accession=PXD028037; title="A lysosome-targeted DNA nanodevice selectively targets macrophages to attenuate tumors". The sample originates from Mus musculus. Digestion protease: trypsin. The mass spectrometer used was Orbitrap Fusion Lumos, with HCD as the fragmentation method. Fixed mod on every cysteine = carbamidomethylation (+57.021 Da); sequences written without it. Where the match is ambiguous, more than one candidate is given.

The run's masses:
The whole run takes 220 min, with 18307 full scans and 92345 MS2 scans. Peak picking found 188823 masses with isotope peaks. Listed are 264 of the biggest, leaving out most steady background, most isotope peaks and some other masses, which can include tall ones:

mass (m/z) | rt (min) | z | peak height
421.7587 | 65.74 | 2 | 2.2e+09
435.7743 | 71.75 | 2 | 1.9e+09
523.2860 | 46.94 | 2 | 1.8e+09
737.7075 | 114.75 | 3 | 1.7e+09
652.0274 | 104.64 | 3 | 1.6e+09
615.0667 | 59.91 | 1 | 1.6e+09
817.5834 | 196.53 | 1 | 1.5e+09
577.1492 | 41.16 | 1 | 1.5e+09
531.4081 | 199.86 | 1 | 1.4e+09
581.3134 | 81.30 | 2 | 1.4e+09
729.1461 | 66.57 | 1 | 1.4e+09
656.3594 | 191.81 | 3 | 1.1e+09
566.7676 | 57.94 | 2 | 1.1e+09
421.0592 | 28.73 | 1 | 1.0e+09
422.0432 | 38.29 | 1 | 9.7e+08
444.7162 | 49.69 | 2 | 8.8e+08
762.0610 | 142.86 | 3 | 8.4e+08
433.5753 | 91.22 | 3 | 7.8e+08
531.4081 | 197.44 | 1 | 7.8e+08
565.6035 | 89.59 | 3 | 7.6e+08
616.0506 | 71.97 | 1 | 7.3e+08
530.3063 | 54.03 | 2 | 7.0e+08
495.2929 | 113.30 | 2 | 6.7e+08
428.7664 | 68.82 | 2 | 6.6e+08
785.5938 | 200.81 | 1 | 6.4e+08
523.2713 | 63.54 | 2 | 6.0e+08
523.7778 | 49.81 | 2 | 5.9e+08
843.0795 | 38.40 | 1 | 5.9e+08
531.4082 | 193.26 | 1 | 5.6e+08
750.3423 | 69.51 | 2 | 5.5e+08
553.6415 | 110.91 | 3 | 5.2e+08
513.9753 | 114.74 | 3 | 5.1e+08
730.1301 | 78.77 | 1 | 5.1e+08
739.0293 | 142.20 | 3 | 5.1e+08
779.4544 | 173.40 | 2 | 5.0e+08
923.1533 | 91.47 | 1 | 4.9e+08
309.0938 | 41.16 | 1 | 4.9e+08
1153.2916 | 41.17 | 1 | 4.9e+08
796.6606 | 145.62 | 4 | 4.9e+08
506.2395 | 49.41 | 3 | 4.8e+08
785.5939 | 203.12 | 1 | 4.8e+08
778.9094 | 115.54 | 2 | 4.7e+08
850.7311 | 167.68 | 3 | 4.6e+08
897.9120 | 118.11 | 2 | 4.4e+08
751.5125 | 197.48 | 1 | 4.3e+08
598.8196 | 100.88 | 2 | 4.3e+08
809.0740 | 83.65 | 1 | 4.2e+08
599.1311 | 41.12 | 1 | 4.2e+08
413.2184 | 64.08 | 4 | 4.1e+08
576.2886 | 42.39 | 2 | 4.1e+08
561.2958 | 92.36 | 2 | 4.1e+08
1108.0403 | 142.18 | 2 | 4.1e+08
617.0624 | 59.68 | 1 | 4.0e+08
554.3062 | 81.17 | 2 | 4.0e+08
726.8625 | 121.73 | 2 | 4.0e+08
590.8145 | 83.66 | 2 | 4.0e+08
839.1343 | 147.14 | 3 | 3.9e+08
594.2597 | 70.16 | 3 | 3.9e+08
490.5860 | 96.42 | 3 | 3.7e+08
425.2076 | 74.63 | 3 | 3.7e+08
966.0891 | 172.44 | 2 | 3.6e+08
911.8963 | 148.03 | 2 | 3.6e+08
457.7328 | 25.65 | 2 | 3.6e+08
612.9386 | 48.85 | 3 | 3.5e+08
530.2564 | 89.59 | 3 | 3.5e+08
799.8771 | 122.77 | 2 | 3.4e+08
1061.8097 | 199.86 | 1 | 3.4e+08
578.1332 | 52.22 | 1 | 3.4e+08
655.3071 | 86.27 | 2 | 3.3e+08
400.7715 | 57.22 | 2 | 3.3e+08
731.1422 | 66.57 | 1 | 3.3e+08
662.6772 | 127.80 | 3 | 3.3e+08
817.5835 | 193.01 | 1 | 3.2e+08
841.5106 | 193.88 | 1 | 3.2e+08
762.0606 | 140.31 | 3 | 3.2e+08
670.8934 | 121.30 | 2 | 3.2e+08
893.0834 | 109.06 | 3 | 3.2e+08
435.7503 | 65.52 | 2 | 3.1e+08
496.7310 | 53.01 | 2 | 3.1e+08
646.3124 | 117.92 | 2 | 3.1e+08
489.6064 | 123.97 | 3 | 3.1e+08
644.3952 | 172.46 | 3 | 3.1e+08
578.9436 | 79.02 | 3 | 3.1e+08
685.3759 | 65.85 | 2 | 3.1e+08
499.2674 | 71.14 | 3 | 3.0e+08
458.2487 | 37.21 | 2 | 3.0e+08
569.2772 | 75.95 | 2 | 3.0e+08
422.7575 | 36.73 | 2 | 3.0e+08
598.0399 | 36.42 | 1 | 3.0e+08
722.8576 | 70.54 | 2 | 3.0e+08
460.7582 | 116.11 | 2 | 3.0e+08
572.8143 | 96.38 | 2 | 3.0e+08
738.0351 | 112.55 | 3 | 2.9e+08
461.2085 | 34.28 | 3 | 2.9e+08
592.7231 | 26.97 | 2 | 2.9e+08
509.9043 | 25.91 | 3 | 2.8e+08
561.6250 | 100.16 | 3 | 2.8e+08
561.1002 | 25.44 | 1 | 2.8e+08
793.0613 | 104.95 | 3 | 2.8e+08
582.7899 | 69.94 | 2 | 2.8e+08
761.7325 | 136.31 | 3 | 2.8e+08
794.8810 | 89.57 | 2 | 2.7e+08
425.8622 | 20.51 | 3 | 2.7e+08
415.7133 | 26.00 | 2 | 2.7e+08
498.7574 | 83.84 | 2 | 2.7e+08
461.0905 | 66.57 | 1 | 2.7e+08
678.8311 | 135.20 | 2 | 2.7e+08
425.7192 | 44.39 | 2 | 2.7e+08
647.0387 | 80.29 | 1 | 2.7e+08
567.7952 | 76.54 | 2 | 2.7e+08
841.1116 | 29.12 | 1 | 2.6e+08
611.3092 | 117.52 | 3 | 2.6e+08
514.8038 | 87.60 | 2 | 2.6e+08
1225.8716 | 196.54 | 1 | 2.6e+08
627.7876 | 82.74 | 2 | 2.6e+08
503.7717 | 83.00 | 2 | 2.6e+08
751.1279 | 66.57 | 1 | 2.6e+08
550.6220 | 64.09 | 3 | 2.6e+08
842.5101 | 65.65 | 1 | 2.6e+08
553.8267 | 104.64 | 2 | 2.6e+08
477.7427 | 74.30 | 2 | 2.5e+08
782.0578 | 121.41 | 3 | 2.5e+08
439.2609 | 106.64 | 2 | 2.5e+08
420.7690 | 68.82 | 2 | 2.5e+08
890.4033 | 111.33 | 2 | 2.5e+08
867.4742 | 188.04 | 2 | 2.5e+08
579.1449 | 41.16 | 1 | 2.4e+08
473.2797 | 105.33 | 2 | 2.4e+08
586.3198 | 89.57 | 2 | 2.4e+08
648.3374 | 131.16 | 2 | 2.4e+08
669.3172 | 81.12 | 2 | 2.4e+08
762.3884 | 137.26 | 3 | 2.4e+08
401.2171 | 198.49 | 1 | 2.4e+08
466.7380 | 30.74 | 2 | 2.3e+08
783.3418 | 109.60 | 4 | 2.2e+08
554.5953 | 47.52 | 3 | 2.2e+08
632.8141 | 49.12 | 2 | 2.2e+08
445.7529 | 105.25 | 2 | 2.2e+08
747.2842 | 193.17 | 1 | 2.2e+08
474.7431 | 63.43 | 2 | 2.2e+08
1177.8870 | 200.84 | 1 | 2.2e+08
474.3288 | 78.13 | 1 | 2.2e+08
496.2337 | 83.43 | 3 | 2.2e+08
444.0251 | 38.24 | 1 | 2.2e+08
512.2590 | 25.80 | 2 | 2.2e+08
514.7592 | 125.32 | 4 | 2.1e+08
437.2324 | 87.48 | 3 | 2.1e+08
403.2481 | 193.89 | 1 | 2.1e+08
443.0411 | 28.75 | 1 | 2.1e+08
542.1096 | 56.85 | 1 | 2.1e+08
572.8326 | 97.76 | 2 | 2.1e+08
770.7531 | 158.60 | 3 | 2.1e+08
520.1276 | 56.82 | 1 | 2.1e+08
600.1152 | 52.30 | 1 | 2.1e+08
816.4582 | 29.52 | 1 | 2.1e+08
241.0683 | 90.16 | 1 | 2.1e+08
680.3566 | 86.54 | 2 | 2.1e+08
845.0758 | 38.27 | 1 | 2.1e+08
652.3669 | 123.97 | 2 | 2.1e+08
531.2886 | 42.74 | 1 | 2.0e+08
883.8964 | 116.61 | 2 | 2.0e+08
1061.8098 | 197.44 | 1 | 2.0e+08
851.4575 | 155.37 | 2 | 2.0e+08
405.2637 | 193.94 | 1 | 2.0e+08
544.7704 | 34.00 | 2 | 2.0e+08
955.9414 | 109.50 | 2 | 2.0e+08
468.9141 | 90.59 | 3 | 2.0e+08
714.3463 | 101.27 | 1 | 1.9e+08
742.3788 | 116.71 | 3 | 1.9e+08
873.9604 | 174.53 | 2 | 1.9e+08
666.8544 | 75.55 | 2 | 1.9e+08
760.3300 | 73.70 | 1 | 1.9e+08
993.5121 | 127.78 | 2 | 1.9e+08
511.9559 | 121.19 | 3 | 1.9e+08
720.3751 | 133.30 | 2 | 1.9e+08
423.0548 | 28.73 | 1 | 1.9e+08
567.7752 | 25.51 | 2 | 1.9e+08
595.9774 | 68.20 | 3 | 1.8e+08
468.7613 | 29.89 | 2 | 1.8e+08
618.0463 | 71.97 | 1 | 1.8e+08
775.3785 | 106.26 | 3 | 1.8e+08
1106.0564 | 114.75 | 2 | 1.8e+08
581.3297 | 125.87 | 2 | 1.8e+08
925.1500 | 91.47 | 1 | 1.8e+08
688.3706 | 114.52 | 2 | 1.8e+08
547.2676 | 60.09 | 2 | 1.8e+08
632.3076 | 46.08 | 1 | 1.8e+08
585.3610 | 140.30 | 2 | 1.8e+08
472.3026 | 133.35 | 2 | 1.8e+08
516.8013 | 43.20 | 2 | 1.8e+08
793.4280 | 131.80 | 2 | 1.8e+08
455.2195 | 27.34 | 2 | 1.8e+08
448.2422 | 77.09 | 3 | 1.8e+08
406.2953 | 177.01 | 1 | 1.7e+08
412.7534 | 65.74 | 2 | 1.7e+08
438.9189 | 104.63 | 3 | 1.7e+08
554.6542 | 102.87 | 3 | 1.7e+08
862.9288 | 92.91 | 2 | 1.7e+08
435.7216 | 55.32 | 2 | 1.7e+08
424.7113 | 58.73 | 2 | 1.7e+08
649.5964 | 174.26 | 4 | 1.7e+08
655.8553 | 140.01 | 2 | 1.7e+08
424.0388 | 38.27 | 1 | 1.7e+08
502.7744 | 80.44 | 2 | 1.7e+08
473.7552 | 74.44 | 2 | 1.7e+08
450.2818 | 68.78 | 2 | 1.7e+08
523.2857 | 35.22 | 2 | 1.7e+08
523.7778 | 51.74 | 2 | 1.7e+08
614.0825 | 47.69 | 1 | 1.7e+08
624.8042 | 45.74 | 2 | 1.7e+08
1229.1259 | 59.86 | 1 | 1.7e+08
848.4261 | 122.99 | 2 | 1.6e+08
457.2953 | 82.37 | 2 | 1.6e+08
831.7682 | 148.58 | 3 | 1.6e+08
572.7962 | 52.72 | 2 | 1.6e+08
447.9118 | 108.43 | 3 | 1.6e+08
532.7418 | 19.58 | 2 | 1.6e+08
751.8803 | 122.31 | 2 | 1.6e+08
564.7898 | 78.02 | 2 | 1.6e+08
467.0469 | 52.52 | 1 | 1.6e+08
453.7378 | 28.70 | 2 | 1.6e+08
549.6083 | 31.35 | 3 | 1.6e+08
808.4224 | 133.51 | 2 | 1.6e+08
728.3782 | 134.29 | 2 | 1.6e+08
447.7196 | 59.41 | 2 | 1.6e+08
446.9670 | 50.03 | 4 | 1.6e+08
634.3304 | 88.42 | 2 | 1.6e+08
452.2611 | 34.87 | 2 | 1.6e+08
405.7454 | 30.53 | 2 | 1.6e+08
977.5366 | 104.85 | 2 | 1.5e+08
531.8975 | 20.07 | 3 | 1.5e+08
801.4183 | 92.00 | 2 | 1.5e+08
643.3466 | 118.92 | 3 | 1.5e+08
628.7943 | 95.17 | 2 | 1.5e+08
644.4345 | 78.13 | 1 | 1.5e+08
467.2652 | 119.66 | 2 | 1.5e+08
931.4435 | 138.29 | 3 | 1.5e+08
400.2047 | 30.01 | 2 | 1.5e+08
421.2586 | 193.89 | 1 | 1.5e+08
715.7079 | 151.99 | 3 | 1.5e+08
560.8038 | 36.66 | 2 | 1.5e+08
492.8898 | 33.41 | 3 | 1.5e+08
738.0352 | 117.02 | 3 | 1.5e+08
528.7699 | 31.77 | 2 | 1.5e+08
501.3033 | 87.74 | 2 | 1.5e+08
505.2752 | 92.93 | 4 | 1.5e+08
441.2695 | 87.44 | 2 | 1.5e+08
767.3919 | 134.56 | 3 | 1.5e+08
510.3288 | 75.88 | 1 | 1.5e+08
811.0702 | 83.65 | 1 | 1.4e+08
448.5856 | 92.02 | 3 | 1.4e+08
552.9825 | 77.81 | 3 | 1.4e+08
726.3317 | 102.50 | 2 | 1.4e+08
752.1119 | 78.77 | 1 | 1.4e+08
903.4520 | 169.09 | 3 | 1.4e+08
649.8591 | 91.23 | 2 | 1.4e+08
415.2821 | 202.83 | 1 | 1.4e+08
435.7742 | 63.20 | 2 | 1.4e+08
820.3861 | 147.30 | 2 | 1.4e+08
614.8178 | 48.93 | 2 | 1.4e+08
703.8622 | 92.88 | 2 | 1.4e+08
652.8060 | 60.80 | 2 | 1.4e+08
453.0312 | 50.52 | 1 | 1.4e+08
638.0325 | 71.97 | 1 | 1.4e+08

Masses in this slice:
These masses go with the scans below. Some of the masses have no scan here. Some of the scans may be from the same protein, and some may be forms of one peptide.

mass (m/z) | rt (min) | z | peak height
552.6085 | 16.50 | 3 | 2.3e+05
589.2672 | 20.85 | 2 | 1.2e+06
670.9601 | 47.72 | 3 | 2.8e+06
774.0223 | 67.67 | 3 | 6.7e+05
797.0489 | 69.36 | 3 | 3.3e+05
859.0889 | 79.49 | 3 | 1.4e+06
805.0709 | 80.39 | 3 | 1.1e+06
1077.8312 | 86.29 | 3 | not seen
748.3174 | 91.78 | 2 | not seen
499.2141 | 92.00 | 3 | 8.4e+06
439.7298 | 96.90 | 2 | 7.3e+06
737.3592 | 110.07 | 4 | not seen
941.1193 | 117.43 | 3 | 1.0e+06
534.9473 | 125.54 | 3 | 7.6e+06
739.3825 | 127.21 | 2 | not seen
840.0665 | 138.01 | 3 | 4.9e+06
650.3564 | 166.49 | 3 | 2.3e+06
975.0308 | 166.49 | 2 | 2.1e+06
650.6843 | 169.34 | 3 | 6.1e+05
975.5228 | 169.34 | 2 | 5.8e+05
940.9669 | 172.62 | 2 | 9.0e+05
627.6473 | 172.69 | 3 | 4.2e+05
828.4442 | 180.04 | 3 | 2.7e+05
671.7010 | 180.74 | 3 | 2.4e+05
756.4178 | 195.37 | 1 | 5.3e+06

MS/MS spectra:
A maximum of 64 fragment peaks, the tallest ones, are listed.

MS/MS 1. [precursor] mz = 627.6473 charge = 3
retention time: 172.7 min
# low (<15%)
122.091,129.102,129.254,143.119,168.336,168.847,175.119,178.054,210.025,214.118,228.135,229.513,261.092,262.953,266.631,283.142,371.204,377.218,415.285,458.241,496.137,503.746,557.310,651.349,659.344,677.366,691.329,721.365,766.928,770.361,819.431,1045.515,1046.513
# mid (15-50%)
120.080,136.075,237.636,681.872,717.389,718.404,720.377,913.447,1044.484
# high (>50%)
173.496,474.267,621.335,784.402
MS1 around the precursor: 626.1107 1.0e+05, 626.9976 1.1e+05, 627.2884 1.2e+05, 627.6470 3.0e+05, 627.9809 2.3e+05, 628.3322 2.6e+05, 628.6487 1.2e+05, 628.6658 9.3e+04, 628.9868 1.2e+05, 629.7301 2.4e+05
Top candidate: QFIYVSVMEYFPTTR
Estimated confidence: secure, 99%
Protein: 5'-3' exonuclease PLD4 (Pld4, Q8BG07)
Identified fragments:
120.080,F immonium
136.075,Y immonium
175.119,y1
237.636,y4++
261.092,ME internal
371.204,b3-H2O
377.218,y3
474.267,y4
621.335,y5
651.349,b5
720.377,b6-H2O
784.402,y6
913.447,y7
1044.484,y8

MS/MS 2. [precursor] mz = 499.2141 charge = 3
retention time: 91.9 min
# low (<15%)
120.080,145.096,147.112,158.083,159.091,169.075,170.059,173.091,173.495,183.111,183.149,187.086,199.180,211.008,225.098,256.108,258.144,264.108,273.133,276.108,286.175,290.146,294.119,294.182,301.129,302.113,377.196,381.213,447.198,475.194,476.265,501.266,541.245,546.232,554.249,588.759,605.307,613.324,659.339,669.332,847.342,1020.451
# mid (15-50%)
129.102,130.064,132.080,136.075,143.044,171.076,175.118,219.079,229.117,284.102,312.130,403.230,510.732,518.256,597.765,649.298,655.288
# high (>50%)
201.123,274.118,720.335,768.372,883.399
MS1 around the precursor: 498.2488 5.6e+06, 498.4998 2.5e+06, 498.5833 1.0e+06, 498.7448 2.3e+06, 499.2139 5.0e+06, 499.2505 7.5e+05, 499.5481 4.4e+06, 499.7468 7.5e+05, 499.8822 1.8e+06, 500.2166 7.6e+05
Top candidate: DWSSHYAMDLDR
Estimated confidence: secure, 98%
Protein: 5'-3' exonuclease PLD4 (Pld4, Q8BG07)
Identified fragments:
136.075,Y immonium
159.091,W immonium
175.118,y1
201.123,DL-CO internal
225.098,SH internal
229.117,DL internal
273.133,HY-CO internal
274.118,a2
284.102,b2-H2O
290.146,y2
294.119,SSH-H2O internal
301.129,HY internal
302.113,b2
312.130,SSH internal
403.230,y3
475.194,SSHY internal
510.732,y8++
518.256,y4
554.249,y9++
588.759,y10-H2O++
597.765,y10++
649.298,y5
720.335,y6
847.342,b7
883.399,y7
1020.451,y8

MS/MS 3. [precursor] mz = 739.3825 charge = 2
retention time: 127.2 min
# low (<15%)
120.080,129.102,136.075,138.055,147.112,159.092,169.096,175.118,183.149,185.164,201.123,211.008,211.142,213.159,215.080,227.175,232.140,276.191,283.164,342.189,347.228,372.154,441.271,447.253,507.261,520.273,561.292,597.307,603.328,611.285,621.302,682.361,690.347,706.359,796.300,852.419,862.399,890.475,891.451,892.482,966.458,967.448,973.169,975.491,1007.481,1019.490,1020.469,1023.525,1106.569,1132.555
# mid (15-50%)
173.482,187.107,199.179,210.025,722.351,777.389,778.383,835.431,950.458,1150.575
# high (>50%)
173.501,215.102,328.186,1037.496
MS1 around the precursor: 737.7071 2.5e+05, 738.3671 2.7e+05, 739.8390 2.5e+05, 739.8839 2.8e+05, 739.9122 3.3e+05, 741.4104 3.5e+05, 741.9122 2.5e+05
Top candidate: DVLLSDLTNCTVK
Estimated confidence: secure, 99%
Protein: Tubulin-specific chaperone C (Tbcc, Q8VCN9)
Identified fragments:
129.102,y1-H2O
147.112,y1
185.164,VL-CO internal
187.107,a2
199.179,LL-CO internal
201.123,LS internal
213.159,VL internal
215.102,b2
227.175,LL internal
328.186,b3
347.228,y3
441.271,b4
507.261,y4
621.302,y5
722.351,y6
835.431,y7
950.458,y8
1019.490,y9-H2O
1020.469,y9-NH3
1037.496,y9
1132.555,y10-H2O
1150.575,y10

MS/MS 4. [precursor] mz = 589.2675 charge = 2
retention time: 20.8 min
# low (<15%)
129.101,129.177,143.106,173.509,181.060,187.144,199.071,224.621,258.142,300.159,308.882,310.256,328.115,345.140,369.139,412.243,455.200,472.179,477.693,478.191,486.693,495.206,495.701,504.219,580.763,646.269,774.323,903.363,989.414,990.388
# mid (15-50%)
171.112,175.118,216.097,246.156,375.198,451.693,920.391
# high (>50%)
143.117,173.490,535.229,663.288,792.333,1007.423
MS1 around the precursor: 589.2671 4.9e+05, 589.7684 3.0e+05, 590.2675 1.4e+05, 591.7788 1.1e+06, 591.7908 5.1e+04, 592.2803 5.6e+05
Top candidate: GISQEQCEAR
Estimated confidence: secure, 99%
Protein: Lysosomal alpha-glucosidase (Gaa, P70699)
Identified fragments:
143.117,a2
171.112,b2
175.118,y1
216.097,SQ internal
246.156,y2
258.142,b3
345.140,SQE internal
375.198,y3
451.693,y7-H2O++
495.206,y8-H2O++
495.701,y8-NH3++
504.219,y8++
535.229,y4
580.763,parent-NH3++
646.269,y5-NH3
663.288,y5
774.323,y6-H2O
792.333,y6
903.363,y7-NH3
920.391,y7
989.414,y8-H2O
990.388,y8-NH3
1007.423,y8

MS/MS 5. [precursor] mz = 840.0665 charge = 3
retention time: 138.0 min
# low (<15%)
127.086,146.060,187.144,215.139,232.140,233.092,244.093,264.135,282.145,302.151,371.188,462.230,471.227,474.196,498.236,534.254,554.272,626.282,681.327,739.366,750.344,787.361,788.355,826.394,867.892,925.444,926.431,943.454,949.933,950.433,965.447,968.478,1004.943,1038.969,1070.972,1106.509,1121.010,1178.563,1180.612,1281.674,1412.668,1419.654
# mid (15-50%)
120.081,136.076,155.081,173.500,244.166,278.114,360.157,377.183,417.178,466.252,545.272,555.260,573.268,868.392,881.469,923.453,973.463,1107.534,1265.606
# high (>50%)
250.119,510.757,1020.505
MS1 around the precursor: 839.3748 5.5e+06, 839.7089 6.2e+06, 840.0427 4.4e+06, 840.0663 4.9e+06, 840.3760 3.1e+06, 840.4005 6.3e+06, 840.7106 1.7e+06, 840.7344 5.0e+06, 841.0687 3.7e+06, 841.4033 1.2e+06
Top candidate: GPFDGVPTTAYFSASPPSLCPHGR
Estimated confidence: secure, 99%
Protein: 5'-3' exonuclease PLD4 (Pld4, Q8BG07)
Identified fragments:
120.081,F immonium
127.086,a2
136.076,Y immonium
155.081,b2
232.140,y2
264.135,SPP-H2O internal
282.145,SPP internal
302.151,b3
360.157,PFD internal
417.178,b4
462.230,y8++
466.252,y4
474.196,b5
510.757,y9++
534.254,PTTAY internal
545.272,y10-H2O++
554.272,y10++
555.260,b6-H2O
573.268,b6
626.282,y5
681.327,PTTAYF internal
739.366,y6
826.394,y7
923.453,y8
925.444,b10-H2O
943.454,b10
973.463,y18++
1020.505,y9
1106.509,b11
1107.534,y10
1178.563,y11
1265.606,y12
1412.668,y13

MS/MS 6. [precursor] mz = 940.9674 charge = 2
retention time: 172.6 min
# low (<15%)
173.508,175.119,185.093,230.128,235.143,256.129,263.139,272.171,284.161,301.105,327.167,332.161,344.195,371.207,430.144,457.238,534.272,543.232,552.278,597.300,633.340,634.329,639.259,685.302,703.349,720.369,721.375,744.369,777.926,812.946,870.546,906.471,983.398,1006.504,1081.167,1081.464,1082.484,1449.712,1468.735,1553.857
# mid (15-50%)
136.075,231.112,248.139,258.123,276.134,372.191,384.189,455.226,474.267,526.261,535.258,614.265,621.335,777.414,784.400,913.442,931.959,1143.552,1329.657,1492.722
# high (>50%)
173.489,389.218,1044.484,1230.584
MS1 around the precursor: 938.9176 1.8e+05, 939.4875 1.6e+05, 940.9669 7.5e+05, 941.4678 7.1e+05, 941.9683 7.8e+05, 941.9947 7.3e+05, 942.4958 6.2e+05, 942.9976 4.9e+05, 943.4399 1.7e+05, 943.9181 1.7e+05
The same neutral mass as scan 1, at another charge and at about the same time. Recurring here: that scan's y1, y4, y5, y6, y7 and y8.
Top candidate: QFIYVSVMEYFPTTR
Estimated confidence: secure, 99%
Protein: 5'-3' exonuclease PLD4 (Pld4, Q8BG07)
Identified fragments:
136.075,Y immonium
175.119,y1
235.143,YV-CO internal
248.139,a2
258.123,b2-H2O
263.139,YV internal
276.134,b2
371.207,b3-H2O
372.191,b3-NH3
389.218,b3
457.238,y4-NH3
474.267,y4
534.272,b4-H2O
535.258,b4-NH3
552.278,b4
621.335,y5
633.340,b5-H2O
634.329,b5-NH3
720.369,b6-H2O
784.400,y6
913.442,y7
931.959,parent-H2O++
1044.484,y8
1143.552,y9
1230.584,y10
1329.657,y11
1492.722,y12

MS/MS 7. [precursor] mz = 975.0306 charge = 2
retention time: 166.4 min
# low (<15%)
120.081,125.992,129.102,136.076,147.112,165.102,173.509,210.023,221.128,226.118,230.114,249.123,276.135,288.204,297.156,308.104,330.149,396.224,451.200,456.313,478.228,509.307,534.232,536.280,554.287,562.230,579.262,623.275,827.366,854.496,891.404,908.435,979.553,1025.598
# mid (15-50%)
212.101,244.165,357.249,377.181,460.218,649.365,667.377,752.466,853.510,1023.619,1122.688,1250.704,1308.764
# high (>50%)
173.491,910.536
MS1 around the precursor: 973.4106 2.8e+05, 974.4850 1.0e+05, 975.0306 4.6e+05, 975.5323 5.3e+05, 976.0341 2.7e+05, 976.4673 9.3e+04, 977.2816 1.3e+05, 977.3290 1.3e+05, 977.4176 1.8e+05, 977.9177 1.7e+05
Top candidate: TFQTYWVLGTPQAVLPK
Estimated confidence: secure, 99%
Protein: 5'-3' exonuclease PLD4 (Pld4, Q8BG07)
Identified fragments:
120.081,F immonium
129.102,y1-H2O
136.076,Y immonium
147.112,y1
212.101,QT-H2O internal
221.128,a2
226.118,PQ internal
230.114,QT internal
244.165,y2
249.123,b2
276.135,FQ internal
297.156,PQA internal
357.249,y3
377.181,b3
396.224,PQAV internal
456.313,y4
460.218,b4-H2O
478.228,b4
509.307,PQAVL internal
623.275,b5-H2O
752.466,y7
827.366,b6
853.510,y8
908.435,b7-H2O
910.536,y9
1023.619,y10
1122.688,y11
1308.764,y12

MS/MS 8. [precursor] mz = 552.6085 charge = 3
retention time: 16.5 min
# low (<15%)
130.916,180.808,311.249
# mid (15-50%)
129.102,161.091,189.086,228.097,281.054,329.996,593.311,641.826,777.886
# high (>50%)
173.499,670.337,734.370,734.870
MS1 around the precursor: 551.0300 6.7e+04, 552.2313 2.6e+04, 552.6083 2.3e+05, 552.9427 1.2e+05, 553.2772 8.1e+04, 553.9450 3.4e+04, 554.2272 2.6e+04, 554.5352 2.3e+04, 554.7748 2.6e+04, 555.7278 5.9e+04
Top candidate: TSGAGPNQQRPGETQK
Estimated confidence: probable, 90%
Protein: E3 ubiquitin-protein ligase RNF25 (Rnf25, Q9QZR0)
Identified fragments:
129.102,y1-H2O
161.091,a2
189.086,b2
228.097,b3-H2O
593.311,y10++
641.826,y11++
670.337,y12++
734.370,y14++
734.870,y14++ isotope
777.886,y15++

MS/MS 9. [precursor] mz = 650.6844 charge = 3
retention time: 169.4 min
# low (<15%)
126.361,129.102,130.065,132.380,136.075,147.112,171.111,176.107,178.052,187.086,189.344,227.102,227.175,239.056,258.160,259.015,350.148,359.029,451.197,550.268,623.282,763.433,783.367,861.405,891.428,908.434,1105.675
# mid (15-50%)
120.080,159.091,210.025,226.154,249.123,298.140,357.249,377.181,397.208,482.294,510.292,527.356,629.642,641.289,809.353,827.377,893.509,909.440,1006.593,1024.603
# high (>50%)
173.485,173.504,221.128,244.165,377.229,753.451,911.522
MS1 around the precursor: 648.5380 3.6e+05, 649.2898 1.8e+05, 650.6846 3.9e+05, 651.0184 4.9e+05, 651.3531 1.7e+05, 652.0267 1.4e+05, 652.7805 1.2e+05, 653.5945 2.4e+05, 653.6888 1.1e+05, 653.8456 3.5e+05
Compared with scan 7, the neutral mass is about 0.98 Da heavier. Recurring here: scan 7's b2, b3, b6, y1, y2 and y3. Shifted by that mass: scan 7's y7 to 753.451, y9 to 911.522, y10 to 1024.603.
Top candidate: TFQTYWVLGTPQ[+0.9840]AVLPK
Estimated confidence: probable, 95%
Protein: 5'-3' exonuclease PLD4 (Pld4, Q8BG07)
Identified fragments:
120.080,F immonium
129.102,y1-H2O
136.075,Y immonium
147.112,y1
159.091,W immonium
221.128,a2
226.154,y2-H2O
227.102,PQ[+0.9840] internal
244.165,y2
249.123,b2
298.140,PQ[+0.9840]A internal
350.148,YW internal
357.249,y3
377.181,b3
377.229,y7++
397.208,PQ[+0.9840]AV internal
451.197,TYW internal
510.292,PQ[+0.9840]AVL internal
527.356,y5
550.268,TYWV internal
623.282,b5-H2O
641.289,b5
753.451,y7
809.353,b6-H2O
827.377,b6
893.509,y9-H2O
908.434,b7-H2O
911.522,y9
1006.593,y10-H2O
1024.603,y10
1105.675,y11-H2O

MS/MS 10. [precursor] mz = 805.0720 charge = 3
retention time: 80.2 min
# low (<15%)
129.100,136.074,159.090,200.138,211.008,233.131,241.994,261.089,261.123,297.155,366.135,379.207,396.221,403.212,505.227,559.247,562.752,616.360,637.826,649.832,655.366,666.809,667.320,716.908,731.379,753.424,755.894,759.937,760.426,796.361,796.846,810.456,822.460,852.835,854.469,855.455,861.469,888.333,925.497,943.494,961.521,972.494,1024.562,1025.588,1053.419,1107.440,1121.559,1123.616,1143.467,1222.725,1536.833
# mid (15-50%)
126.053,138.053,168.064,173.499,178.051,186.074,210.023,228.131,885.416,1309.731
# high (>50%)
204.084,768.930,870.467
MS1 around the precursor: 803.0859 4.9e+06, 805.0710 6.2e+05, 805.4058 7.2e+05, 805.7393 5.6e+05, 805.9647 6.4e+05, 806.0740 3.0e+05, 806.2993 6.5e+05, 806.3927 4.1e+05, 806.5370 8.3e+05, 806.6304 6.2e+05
Top candidate: NISVVVATHSPTLAK, glycosylated (about 876 Da of glycan, composition uncertain)
Estimated confidence: probable, 90%
Protein: 5'-3' exonuclease PLD4 (Pld4, Q8BG07)
Identified fragments:
129.100,y1-H2O
138.053,HexNAc fragment
168.064,HexNAc-2H2O
186.074,HexNAc-H2O
200.138,a2
204.084,HexNAc
228.131,b2
297.155,b3-H2O
366.135,HexHexNAc
396.221,b4-H2O
616.360,y6
655.366,y13++
753.424,y7
768.930,Y0++
854.469,y8
870.467,Y1++
925.497,y9
943.494,Y1+Fuc++
1024.562,y10
1309.731,y13

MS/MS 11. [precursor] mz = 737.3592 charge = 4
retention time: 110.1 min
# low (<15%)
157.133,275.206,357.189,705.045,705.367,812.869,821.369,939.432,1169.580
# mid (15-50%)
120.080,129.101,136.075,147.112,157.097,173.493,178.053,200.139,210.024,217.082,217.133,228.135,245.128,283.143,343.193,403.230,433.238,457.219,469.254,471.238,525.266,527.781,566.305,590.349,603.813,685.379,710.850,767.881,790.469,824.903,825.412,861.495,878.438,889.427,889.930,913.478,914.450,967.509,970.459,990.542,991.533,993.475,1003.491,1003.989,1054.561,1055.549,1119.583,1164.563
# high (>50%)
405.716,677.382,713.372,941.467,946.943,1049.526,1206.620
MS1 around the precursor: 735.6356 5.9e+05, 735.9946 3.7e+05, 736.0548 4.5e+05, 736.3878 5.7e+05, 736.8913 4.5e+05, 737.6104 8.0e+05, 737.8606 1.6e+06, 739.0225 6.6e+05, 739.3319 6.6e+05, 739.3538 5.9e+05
Top candidate: SPQRPFPMIDENNDVSEEALSSDIKK
Estimated confidence: secure, 99%
Protein: Isoform 2 of DNA repair protein SWI5 homolog (Swi5, Q8K3D3-2) (or a close relative)
Identified fragments:
120.080,F immonium
129.101,y1-H2O
147.112,y1
157.097,a2
217.082,SE internal
217.133,PF-CO internal
245.128,PF internal
275.206,y2
357.189,b6++
405.716,b7++
469.254,b4
471.238,b8++
527.781,b9++
566.305,b5
590.349,y5
603.813,y11++
677.382,y6
685.379,a6
710.850,y13++
713.372,b6
767.881,y14++
790.469,y7
812.869,b14-NH3++
821.369,b14++
824.903,y15++
861.495,y8
889.427,y16++
889.930,y16++ isotope
941.467,b8
946.943,y17++
990.542,y9
1003.491,y18++
1003.989,y18++ isotope
1054.561,b9
1119.583,y10
1169.580,b10
1206.620,y11

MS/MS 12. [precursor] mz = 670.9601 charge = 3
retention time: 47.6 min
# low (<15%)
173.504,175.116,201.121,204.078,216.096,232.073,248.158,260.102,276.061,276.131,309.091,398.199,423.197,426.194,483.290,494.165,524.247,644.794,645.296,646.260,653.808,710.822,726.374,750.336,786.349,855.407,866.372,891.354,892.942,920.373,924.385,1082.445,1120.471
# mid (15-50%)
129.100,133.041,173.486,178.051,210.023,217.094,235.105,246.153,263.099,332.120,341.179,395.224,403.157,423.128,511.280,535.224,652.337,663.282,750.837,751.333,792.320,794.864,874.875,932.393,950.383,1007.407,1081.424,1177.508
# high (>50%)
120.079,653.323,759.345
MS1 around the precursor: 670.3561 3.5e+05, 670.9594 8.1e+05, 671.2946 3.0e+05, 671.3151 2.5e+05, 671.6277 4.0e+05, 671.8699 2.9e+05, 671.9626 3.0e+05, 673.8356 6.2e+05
Against scan 4, the neutral mass is about 833.34 Da heavier. Recurring here: scan 4's y1, y2, y4, y5, y6, y7 and y8.
Top candidate: FDCAPDKGISQEQCEAR
Estimated confidence: secure, 99%
Protein: Lysosomal alpha-glucosidase (Gaa, P70699)
Identified fragments:
120.079,F immonium
133.041,C(cam) immonium
175.116,y1
201.121,IS internal
204.078,CA-CO internal
216.096,SQ internal
232.073,CA internal
235.105,a2
246.153,y2
263.099,b2
276.061,DC internal
341.179,PDK internal
398.199,PDKG internal
423.128,b3
494.165,b4
511.280,PDKGI internal
535.224,y4
644.794,y11-NH3++
645.296,y11-NH3++ isotope
646.260,y5-NH3
663.282,y5
710.822,y12++
750.336,y13-H2O++
750.837,y13-NH3++
751.333,y13-NH3++ isotope
759.345,y13++
786.349,y14-NH3++
792.320,y6
794.864,y14++
866.372,y15-NH3++
874.875,y15++
891.354,b8
920.373,y7
932.393,y16++
1007.407,y8
1177.508,y10

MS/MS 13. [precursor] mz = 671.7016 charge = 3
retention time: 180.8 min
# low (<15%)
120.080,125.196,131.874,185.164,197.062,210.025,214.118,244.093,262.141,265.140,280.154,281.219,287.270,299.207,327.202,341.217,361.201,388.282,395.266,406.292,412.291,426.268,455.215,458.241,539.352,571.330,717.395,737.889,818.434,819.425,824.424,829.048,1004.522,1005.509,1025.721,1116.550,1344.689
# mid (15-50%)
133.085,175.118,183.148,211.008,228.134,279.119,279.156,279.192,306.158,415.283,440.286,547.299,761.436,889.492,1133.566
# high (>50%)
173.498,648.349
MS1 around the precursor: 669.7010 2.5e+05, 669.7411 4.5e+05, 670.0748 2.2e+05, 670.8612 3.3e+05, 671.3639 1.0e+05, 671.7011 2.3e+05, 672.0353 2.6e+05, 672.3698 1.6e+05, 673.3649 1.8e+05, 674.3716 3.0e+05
Top candidate: VGGILVMPIEDQLTQIMR
Estimated confidence: secure, 99%
Protein: Protein-L-isoaspartate O-methyltransferase domain-containing protein 1 (Pcmtd1, P59913)
Identified fragments:
175.118,y1
214.118,b3
228.134,GGI internal
299.207,a4
306.158,y2
327.202,b4
341.217,GGIL internal
412.291,a5
440.286,b5
455.215,PIED internal
539.352,b6
547.299,y4
648.349,y5
761.436,y6
889.492,y7
1004.522,y8
1133.566,y9

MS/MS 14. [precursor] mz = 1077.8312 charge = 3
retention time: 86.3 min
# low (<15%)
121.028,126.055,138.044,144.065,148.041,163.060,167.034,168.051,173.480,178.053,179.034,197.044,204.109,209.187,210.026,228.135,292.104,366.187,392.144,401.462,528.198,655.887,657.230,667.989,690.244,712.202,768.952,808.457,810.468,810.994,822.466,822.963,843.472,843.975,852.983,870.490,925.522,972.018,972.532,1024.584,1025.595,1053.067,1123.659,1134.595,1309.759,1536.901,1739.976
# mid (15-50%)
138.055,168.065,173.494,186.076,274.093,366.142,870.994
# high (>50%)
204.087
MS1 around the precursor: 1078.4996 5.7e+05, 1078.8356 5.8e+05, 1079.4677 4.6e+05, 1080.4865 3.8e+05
Top candidate: NISVVVATHSPTLAK, glycosylated (about 1695 Da of glycan, composition uncertain)
Estimated confidence: probable, 90%
Protein: 5'-3' exonuclease PLD4 (Pld4, Q8BG07)
Identified fragments:
138.055,HexNAc fragment
144.065,HexNAc fragment
168.065,HexNAc-2H2O
186.076,HexNAc-H2O
204.087,HexNAc
228.135,b2
274.093,NeuAc-H2O
292.104,NeuAc
366.142,HexHexNAc
528.198,Hex2HexNAc
657.230,HexHexNAcNeuAc
768.952,Y0++
870.490,Y1++
870.994,Y1++ isotope
925.522,y9
972.018,Y2++
1024.584,y10
1053.067,Y3++
1123.659,y11
1309.759,y13
1536.901,Y0
1739.976,Y1

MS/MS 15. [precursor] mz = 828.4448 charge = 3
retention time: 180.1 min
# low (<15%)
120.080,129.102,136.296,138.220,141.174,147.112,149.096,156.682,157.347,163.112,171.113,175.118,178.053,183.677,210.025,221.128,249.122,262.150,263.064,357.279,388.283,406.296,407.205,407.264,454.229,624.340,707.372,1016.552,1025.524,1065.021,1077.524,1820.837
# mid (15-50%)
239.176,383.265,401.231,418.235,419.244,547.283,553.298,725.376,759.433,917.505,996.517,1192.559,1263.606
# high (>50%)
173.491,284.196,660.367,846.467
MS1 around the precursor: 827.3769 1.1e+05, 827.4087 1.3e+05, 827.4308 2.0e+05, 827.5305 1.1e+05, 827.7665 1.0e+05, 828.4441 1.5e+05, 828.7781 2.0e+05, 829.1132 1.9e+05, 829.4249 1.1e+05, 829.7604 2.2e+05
Top candidate: GLIVPLENVATIADCASVIEGVSR
Estimated confidence: secure, 99%
Protein: BTB/POZ domain-containing protein 9 (Btbd9, Q8C726)
Identified fragments:
171.113,b2
175.118,y1
262.150,y2
284.196,b3
383.265,b4
454.229,PLEN internal
547.283,y5
553.298,PLENV internal
660.367,y6
759.433,y7
846.467,y8
917.505,y9
1077.524,y10
1192.559,y11
1263.606,y12

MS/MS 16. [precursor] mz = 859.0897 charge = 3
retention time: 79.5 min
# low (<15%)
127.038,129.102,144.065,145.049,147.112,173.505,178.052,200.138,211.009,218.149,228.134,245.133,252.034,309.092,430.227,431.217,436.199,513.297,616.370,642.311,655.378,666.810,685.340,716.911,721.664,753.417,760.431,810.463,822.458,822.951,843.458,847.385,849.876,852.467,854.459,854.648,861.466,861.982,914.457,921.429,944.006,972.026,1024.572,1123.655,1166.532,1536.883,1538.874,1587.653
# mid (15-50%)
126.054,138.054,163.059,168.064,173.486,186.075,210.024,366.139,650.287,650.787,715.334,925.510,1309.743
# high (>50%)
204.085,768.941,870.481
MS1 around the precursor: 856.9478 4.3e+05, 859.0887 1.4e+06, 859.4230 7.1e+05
Top candidate: NISVVVATHSPTLAK with an N-glycan of about 1038 Da, composition not settled
Estimated confidence: probable, 90%
Protein: 5'-3' exonuclease PLD4 (Pld4, Q8BG07)
Identified fragments:
129.102,y1-H2O
138.054,HexNAc fragment
144.065,HexNAc fragment
147.112,y1
168.064,HexNAc-2H2O
186.075,HexNAc-H2O
200.138,a2
204.085,HexNAc
218.149,y2
228.134,b2
366.139,HexHexNAc
513.297,b5
616.370,y6
655.378,y13++
753.417,y7
768.941,Y0++
854.459,y8
870.481,Y1++
925.510,y9
972.026,Y2++
1024.572,y10
1123.655,y11
1309.743,y13
1536.883,Y0

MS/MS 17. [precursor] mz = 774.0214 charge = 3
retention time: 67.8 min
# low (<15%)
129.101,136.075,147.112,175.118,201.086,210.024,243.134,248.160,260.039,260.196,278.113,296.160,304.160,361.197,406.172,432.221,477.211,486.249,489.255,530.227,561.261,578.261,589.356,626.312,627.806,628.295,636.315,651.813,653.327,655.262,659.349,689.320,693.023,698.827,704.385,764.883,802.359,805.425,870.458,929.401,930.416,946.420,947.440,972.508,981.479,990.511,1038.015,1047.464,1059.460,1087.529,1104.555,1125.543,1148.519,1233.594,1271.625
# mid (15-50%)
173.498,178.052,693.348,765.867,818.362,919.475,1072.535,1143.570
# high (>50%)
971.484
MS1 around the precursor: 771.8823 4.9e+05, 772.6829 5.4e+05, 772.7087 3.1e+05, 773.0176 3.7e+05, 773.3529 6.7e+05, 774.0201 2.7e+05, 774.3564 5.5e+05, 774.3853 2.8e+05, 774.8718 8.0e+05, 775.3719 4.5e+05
Top candidate: YIQHMEQELTTQEQEQER
Estimated confidence: secure, 99%
Protein: E3 ubiquitin-protein ligase RNF25 (Rnf25, Q9QZR0)
Identified fragments:
136.075,Y immonium
175.118,y1
304.160,y2
432.221,y3
530.227,b8++
561.261,y4
578.261,b9-NH3++
628.295,b10-H2O++
689.320,y5
802.359,b6
818.362,y6
929.401,y7-NH3
930.416,b7
946.420,y7
1047.464,y8
1059.460,b8
1148.519,y9
Another precursor seems to contribute: YNQATPTFHQWR (2+, m/z 774.87): b2 278.113, y2 361.197, b3 406.172, b4 477.211, y3 489.255, y4 626.312, y7 971.484, y8 1072.535, y9 1143.570, y10 1271.625

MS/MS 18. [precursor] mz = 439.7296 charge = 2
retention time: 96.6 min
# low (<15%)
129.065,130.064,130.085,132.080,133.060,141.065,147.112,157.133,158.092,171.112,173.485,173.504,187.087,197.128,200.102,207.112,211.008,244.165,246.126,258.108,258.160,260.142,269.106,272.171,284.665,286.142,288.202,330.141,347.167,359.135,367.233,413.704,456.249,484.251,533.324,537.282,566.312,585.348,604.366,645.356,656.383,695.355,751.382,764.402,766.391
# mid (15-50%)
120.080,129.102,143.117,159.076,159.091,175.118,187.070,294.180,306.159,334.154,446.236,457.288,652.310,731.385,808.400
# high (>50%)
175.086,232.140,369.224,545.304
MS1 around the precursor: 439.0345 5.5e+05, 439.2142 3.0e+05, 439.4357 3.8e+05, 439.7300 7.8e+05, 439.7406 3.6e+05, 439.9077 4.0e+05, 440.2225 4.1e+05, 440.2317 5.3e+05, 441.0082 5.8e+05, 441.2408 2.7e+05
Top candidate: FWVVDGR
Estimated confidence: secure, 99%
Protein: 5'-3' exonuclease PLD4 (Pld4, Q8BG07)
Identified fragments:
120.080,F immonium
158.092,y1-NH3
159.091,W immonium
175.118,y1
232.140,y2
306.159,a2
330.141,y3-NH3
334.154,b2
347.167,y3
446.236,y4
545.304,y5
731.385,y6

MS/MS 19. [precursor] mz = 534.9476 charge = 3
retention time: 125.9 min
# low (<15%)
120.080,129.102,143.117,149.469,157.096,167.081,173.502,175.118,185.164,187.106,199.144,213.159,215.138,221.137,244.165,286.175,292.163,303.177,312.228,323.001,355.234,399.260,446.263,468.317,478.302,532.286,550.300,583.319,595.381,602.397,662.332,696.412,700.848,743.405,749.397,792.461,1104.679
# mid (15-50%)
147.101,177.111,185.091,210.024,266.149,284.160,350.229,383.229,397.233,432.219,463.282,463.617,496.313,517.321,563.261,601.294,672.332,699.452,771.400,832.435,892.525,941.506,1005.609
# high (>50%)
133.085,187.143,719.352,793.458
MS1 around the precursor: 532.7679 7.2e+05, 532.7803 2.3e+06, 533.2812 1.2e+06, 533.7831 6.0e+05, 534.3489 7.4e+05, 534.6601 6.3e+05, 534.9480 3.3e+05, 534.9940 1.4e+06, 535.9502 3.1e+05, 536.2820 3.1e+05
Top candidate: TRDLDAVLGVMEGAR
Estimated confidence: secure, 99%
Protein: 5'-3' exonuclease PLD4 (Pld4, Q8BG07)
Identified fragments:
175.118,y1
303.177,y3
432.219,y4
563.261,y5
601.294,b5
662.332,y6
672.332,b6
719.352,y7
743.405,a7
771.400,b7
832.435,y8
941.506,b9
Another precursor seems to contribute: TLPSVVLVPLHTTPK (3+, m/z 534.66): b2 215.138, y2 244.165, y4 446.263, y5 583.319, y7 793.458, y8 892.525, y9 1005.609, y10 1104.679

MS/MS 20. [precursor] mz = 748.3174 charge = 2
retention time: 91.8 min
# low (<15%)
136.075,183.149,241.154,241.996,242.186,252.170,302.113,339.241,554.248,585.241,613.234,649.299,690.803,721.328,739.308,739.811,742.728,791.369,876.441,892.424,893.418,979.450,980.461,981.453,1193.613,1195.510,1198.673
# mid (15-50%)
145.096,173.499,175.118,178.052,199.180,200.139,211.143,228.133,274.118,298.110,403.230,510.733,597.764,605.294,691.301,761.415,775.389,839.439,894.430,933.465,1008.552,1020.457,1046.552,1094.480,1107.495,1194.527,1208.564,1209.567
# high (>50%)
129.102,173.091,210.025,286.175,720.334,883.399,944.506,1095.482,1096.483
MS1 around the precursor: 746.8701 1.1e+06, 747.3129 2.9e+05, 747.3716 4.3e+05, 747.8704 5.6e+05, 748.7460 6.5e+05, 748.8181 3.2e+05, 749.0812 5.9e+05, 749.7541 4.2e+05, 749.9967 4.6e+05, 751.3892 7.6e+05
The same neutral mass as scan 2, at another charge and at about the same time. Recurring here: scan 2's y3, y5, y6, y7, y8, y8++, y9++ and y10++.
Top candidate: DWSSHYAMDLDR
Estimated confidence: secure, 99%
Protein: 5'-3' exonuclease PLD4 (Pld4, Q8BG07)
Identified fragments:
136.075,Y immonium
175.118,y1
274.118,a2
302.113,b2
403.230,y3
510.733,y8++
554.248,y9++
585.241,a5
597.764,y10++
613.234,b5
649.299,y5
690.803,y11++
691.301,y11++ isotope
720.334,y6
739.308,parent-H2O++
739.811,parent-NH3++
883.399,y7
1020.457,y8
1107.495,y9
1194.527,y10

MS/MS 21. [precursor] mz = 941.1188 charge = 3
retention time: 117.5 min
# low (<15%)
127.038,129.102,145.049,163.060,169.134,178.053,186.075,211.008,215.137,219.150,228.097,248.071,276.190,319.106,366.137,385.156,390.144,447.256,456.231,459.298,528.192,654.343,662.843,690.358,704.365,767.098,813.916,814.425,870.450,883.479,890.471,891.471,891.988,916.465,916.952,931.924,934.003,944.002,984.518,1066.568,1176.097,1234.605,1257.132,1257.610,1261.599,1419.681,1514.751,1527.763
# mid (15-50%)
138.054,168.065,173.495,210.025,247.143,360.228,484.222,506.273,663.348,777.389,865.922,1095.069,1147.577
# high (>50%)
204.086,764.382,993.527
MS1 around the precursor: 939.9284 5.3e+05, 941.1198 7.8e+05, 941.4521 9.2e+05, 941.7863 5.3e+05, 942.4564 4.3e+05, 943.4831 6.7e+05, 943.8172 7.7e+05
Top candidate: VFIVPVGN[+1038.3751]HSNIPFSR
Estimated confidence: probable, 90%
Protein: 5'-3' exonuclease PLD4 (Pld4, Q8BG07)
Identified fragments:
138.054,HexNAc fragment
168.065,HexNAc-2H2O
186.075,HexNAc-H2O
204.086,HexNAc
219.150,a2
247.143,b2
360.228,b3
366.137,HexHexNAc
459.298,b4
506.273,y4
528.192,Hex2HexNAc
662.843,y12++
891.988,Y0++
993.527,Y1++
1095.069,Y2++
1176.097,Y3++

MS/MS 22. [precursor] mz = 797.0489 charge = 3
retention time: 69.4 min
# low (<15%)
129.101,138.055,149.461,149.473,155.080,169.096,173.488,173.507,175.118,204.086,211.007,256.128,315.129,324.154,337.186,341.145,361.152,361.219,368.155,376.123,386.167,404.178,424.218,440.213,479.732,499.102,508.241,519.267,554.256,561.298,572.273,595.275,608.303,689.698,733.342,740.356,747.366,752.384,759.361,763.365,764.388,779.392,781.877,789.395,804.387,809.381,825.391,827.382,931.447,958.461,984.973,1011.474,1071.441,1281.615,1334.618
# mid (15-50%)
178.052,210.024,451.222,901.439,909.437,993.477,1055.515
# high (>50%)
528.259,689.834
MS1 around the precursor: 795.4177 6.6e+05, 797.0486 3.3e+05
Top candidate: SSGTAPAPASPSPPEPGPGGEAESVR
Estimated confidence: secure, 99%
Protein: Spastin (Spast, Q9QYY8)
Identified fragments:
155.080,PG internal
169.096,AP internal
175.118,y1
256.128,PAS internal
315.129,b4-H2O
324.154,PPE internal
337.186,APAP internal
341.145,PGGE internal
361.219,y3
386.167,b5-H2O
404.178,b5
424.218,PAPAS internal
440.213,PASPS internal
451.222,y9++
479.732,y10++
508.241,PSPPE internal
528.259,y11++
554.256,b7-H2O
561.298,y5
572.273,b7
689.834,y14++
733.342,y15++
740.356,b9
747.366,y7
781.877,y16++
804.387,y8
809.381,b10-H2O
825.391,y17++
827.382,b10
901.439,y9
909.437,y19++
958.461,y10
984.973,y21-NH3++
993.477,y21++
1011.474,b12
1055.515,y11
1281.615,y13
1334.618,b15

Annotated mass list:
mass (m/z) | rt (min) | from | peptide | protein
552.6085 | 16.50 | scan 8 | TSGAGPNQQRPGETQK | Rnf25
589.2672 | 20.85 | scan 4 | GISQEQCEAR | Gaa
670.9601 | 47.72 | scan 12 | FDCAPDKGISQEQCEAR | Gaa
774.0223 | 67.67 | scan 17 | YIQHMEQELTTQEQEQER | Rnf25
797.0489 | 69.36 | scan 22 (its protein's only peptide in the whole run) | SSGTAPAPASPSPPEPGPGGEAESVR | Spast (rests on one peptide)
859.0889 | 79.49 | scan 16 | NISVVVATHSPTLAK, glycosylated (about 1038 Da of glycan, composition uncertain) | Pld4
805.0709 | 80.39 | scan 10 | NISVVVATHSPTLAK plus an N-glycan near 876 Da; its composition is open | Pld4
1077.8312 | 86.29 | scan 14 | NISVVVATHSPTLAK plus an N-glycan near 1695 Da; its composition is open | Pld4
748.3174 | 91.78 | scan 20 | DWSSHYAMDLDR | Pld4
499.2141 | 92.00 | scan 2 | DWSSHYAMDLDR | Pld4
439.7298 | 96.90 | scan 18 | FWVVDGR | Pld4
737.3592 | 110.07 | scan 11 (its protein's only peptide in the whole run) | SPQRPFPMIDENNDVSEEALSSDIKK | Swi5 (or a close relative) (rests on one peptide)
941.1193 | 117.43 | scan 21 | VFIVPVGN[+1038.3751]HSNIPFSR | Pld4
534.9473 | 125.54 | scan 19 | TRDLDAVLGVMEGAR | Pld4
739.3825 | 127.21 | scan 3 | DVLLSDLTNCTVK | Tbcc
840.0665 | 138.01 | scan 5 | GPFDGVPTTAYFSASPPSLCPHGR | Pld4
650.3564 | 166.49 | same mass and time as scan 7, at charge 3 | TFQTYWVLGTPQAVLPK | Pld4
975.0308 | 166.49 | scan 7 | TFQTYWVLGTPQAVLPK | Pld4
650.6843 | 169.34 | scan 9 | TFQTYWVLGTPQ[+0.9840]AVLPK | Pld4
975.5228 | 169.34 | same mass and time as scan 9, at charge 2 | TFQTYWVLGTPQ[+0.9840]AVLPK | Pld4
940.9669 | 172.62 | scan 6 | QFIYVSVMEYFPTTR | Pld4
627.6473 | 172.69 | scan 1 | QFIYVSVMEYFPTTR | Pld4
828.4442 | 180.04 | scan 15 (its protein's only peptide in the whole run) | GLIVPLENVATIADCASVIEGVSR | Btbd9 (rests on one peptide)
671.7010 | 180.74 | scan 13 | VGGILVMPIEDQLTQIMR | Pcmtd1
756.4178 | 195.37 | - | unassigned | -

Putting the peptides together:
- Scans 1, 2, 5, 6, 7, 9, 10, 14, 16, 18, 19, 20 and 21: 8 peptides of 5'-3' exonuclease PLD4 (Pld4, Q8BG07). These scans cover residues 169-183, 215-221, 258-274, 292-345, 408-423 and 483-494 of its 503 residues.
- Scans 4 and 12: 2 peptides of Lysosomal alpha-glucosidase (Gaa, P70699). These scans cover residues 90-106 of its 953 residues.
- Scans 8 and 17: 2 peptides of E3 ubiquitin-protein ligase RNF25 (Rnf25, Q9QZR0). These scans cover residues 164-181 and 316-331 of its 456 residues.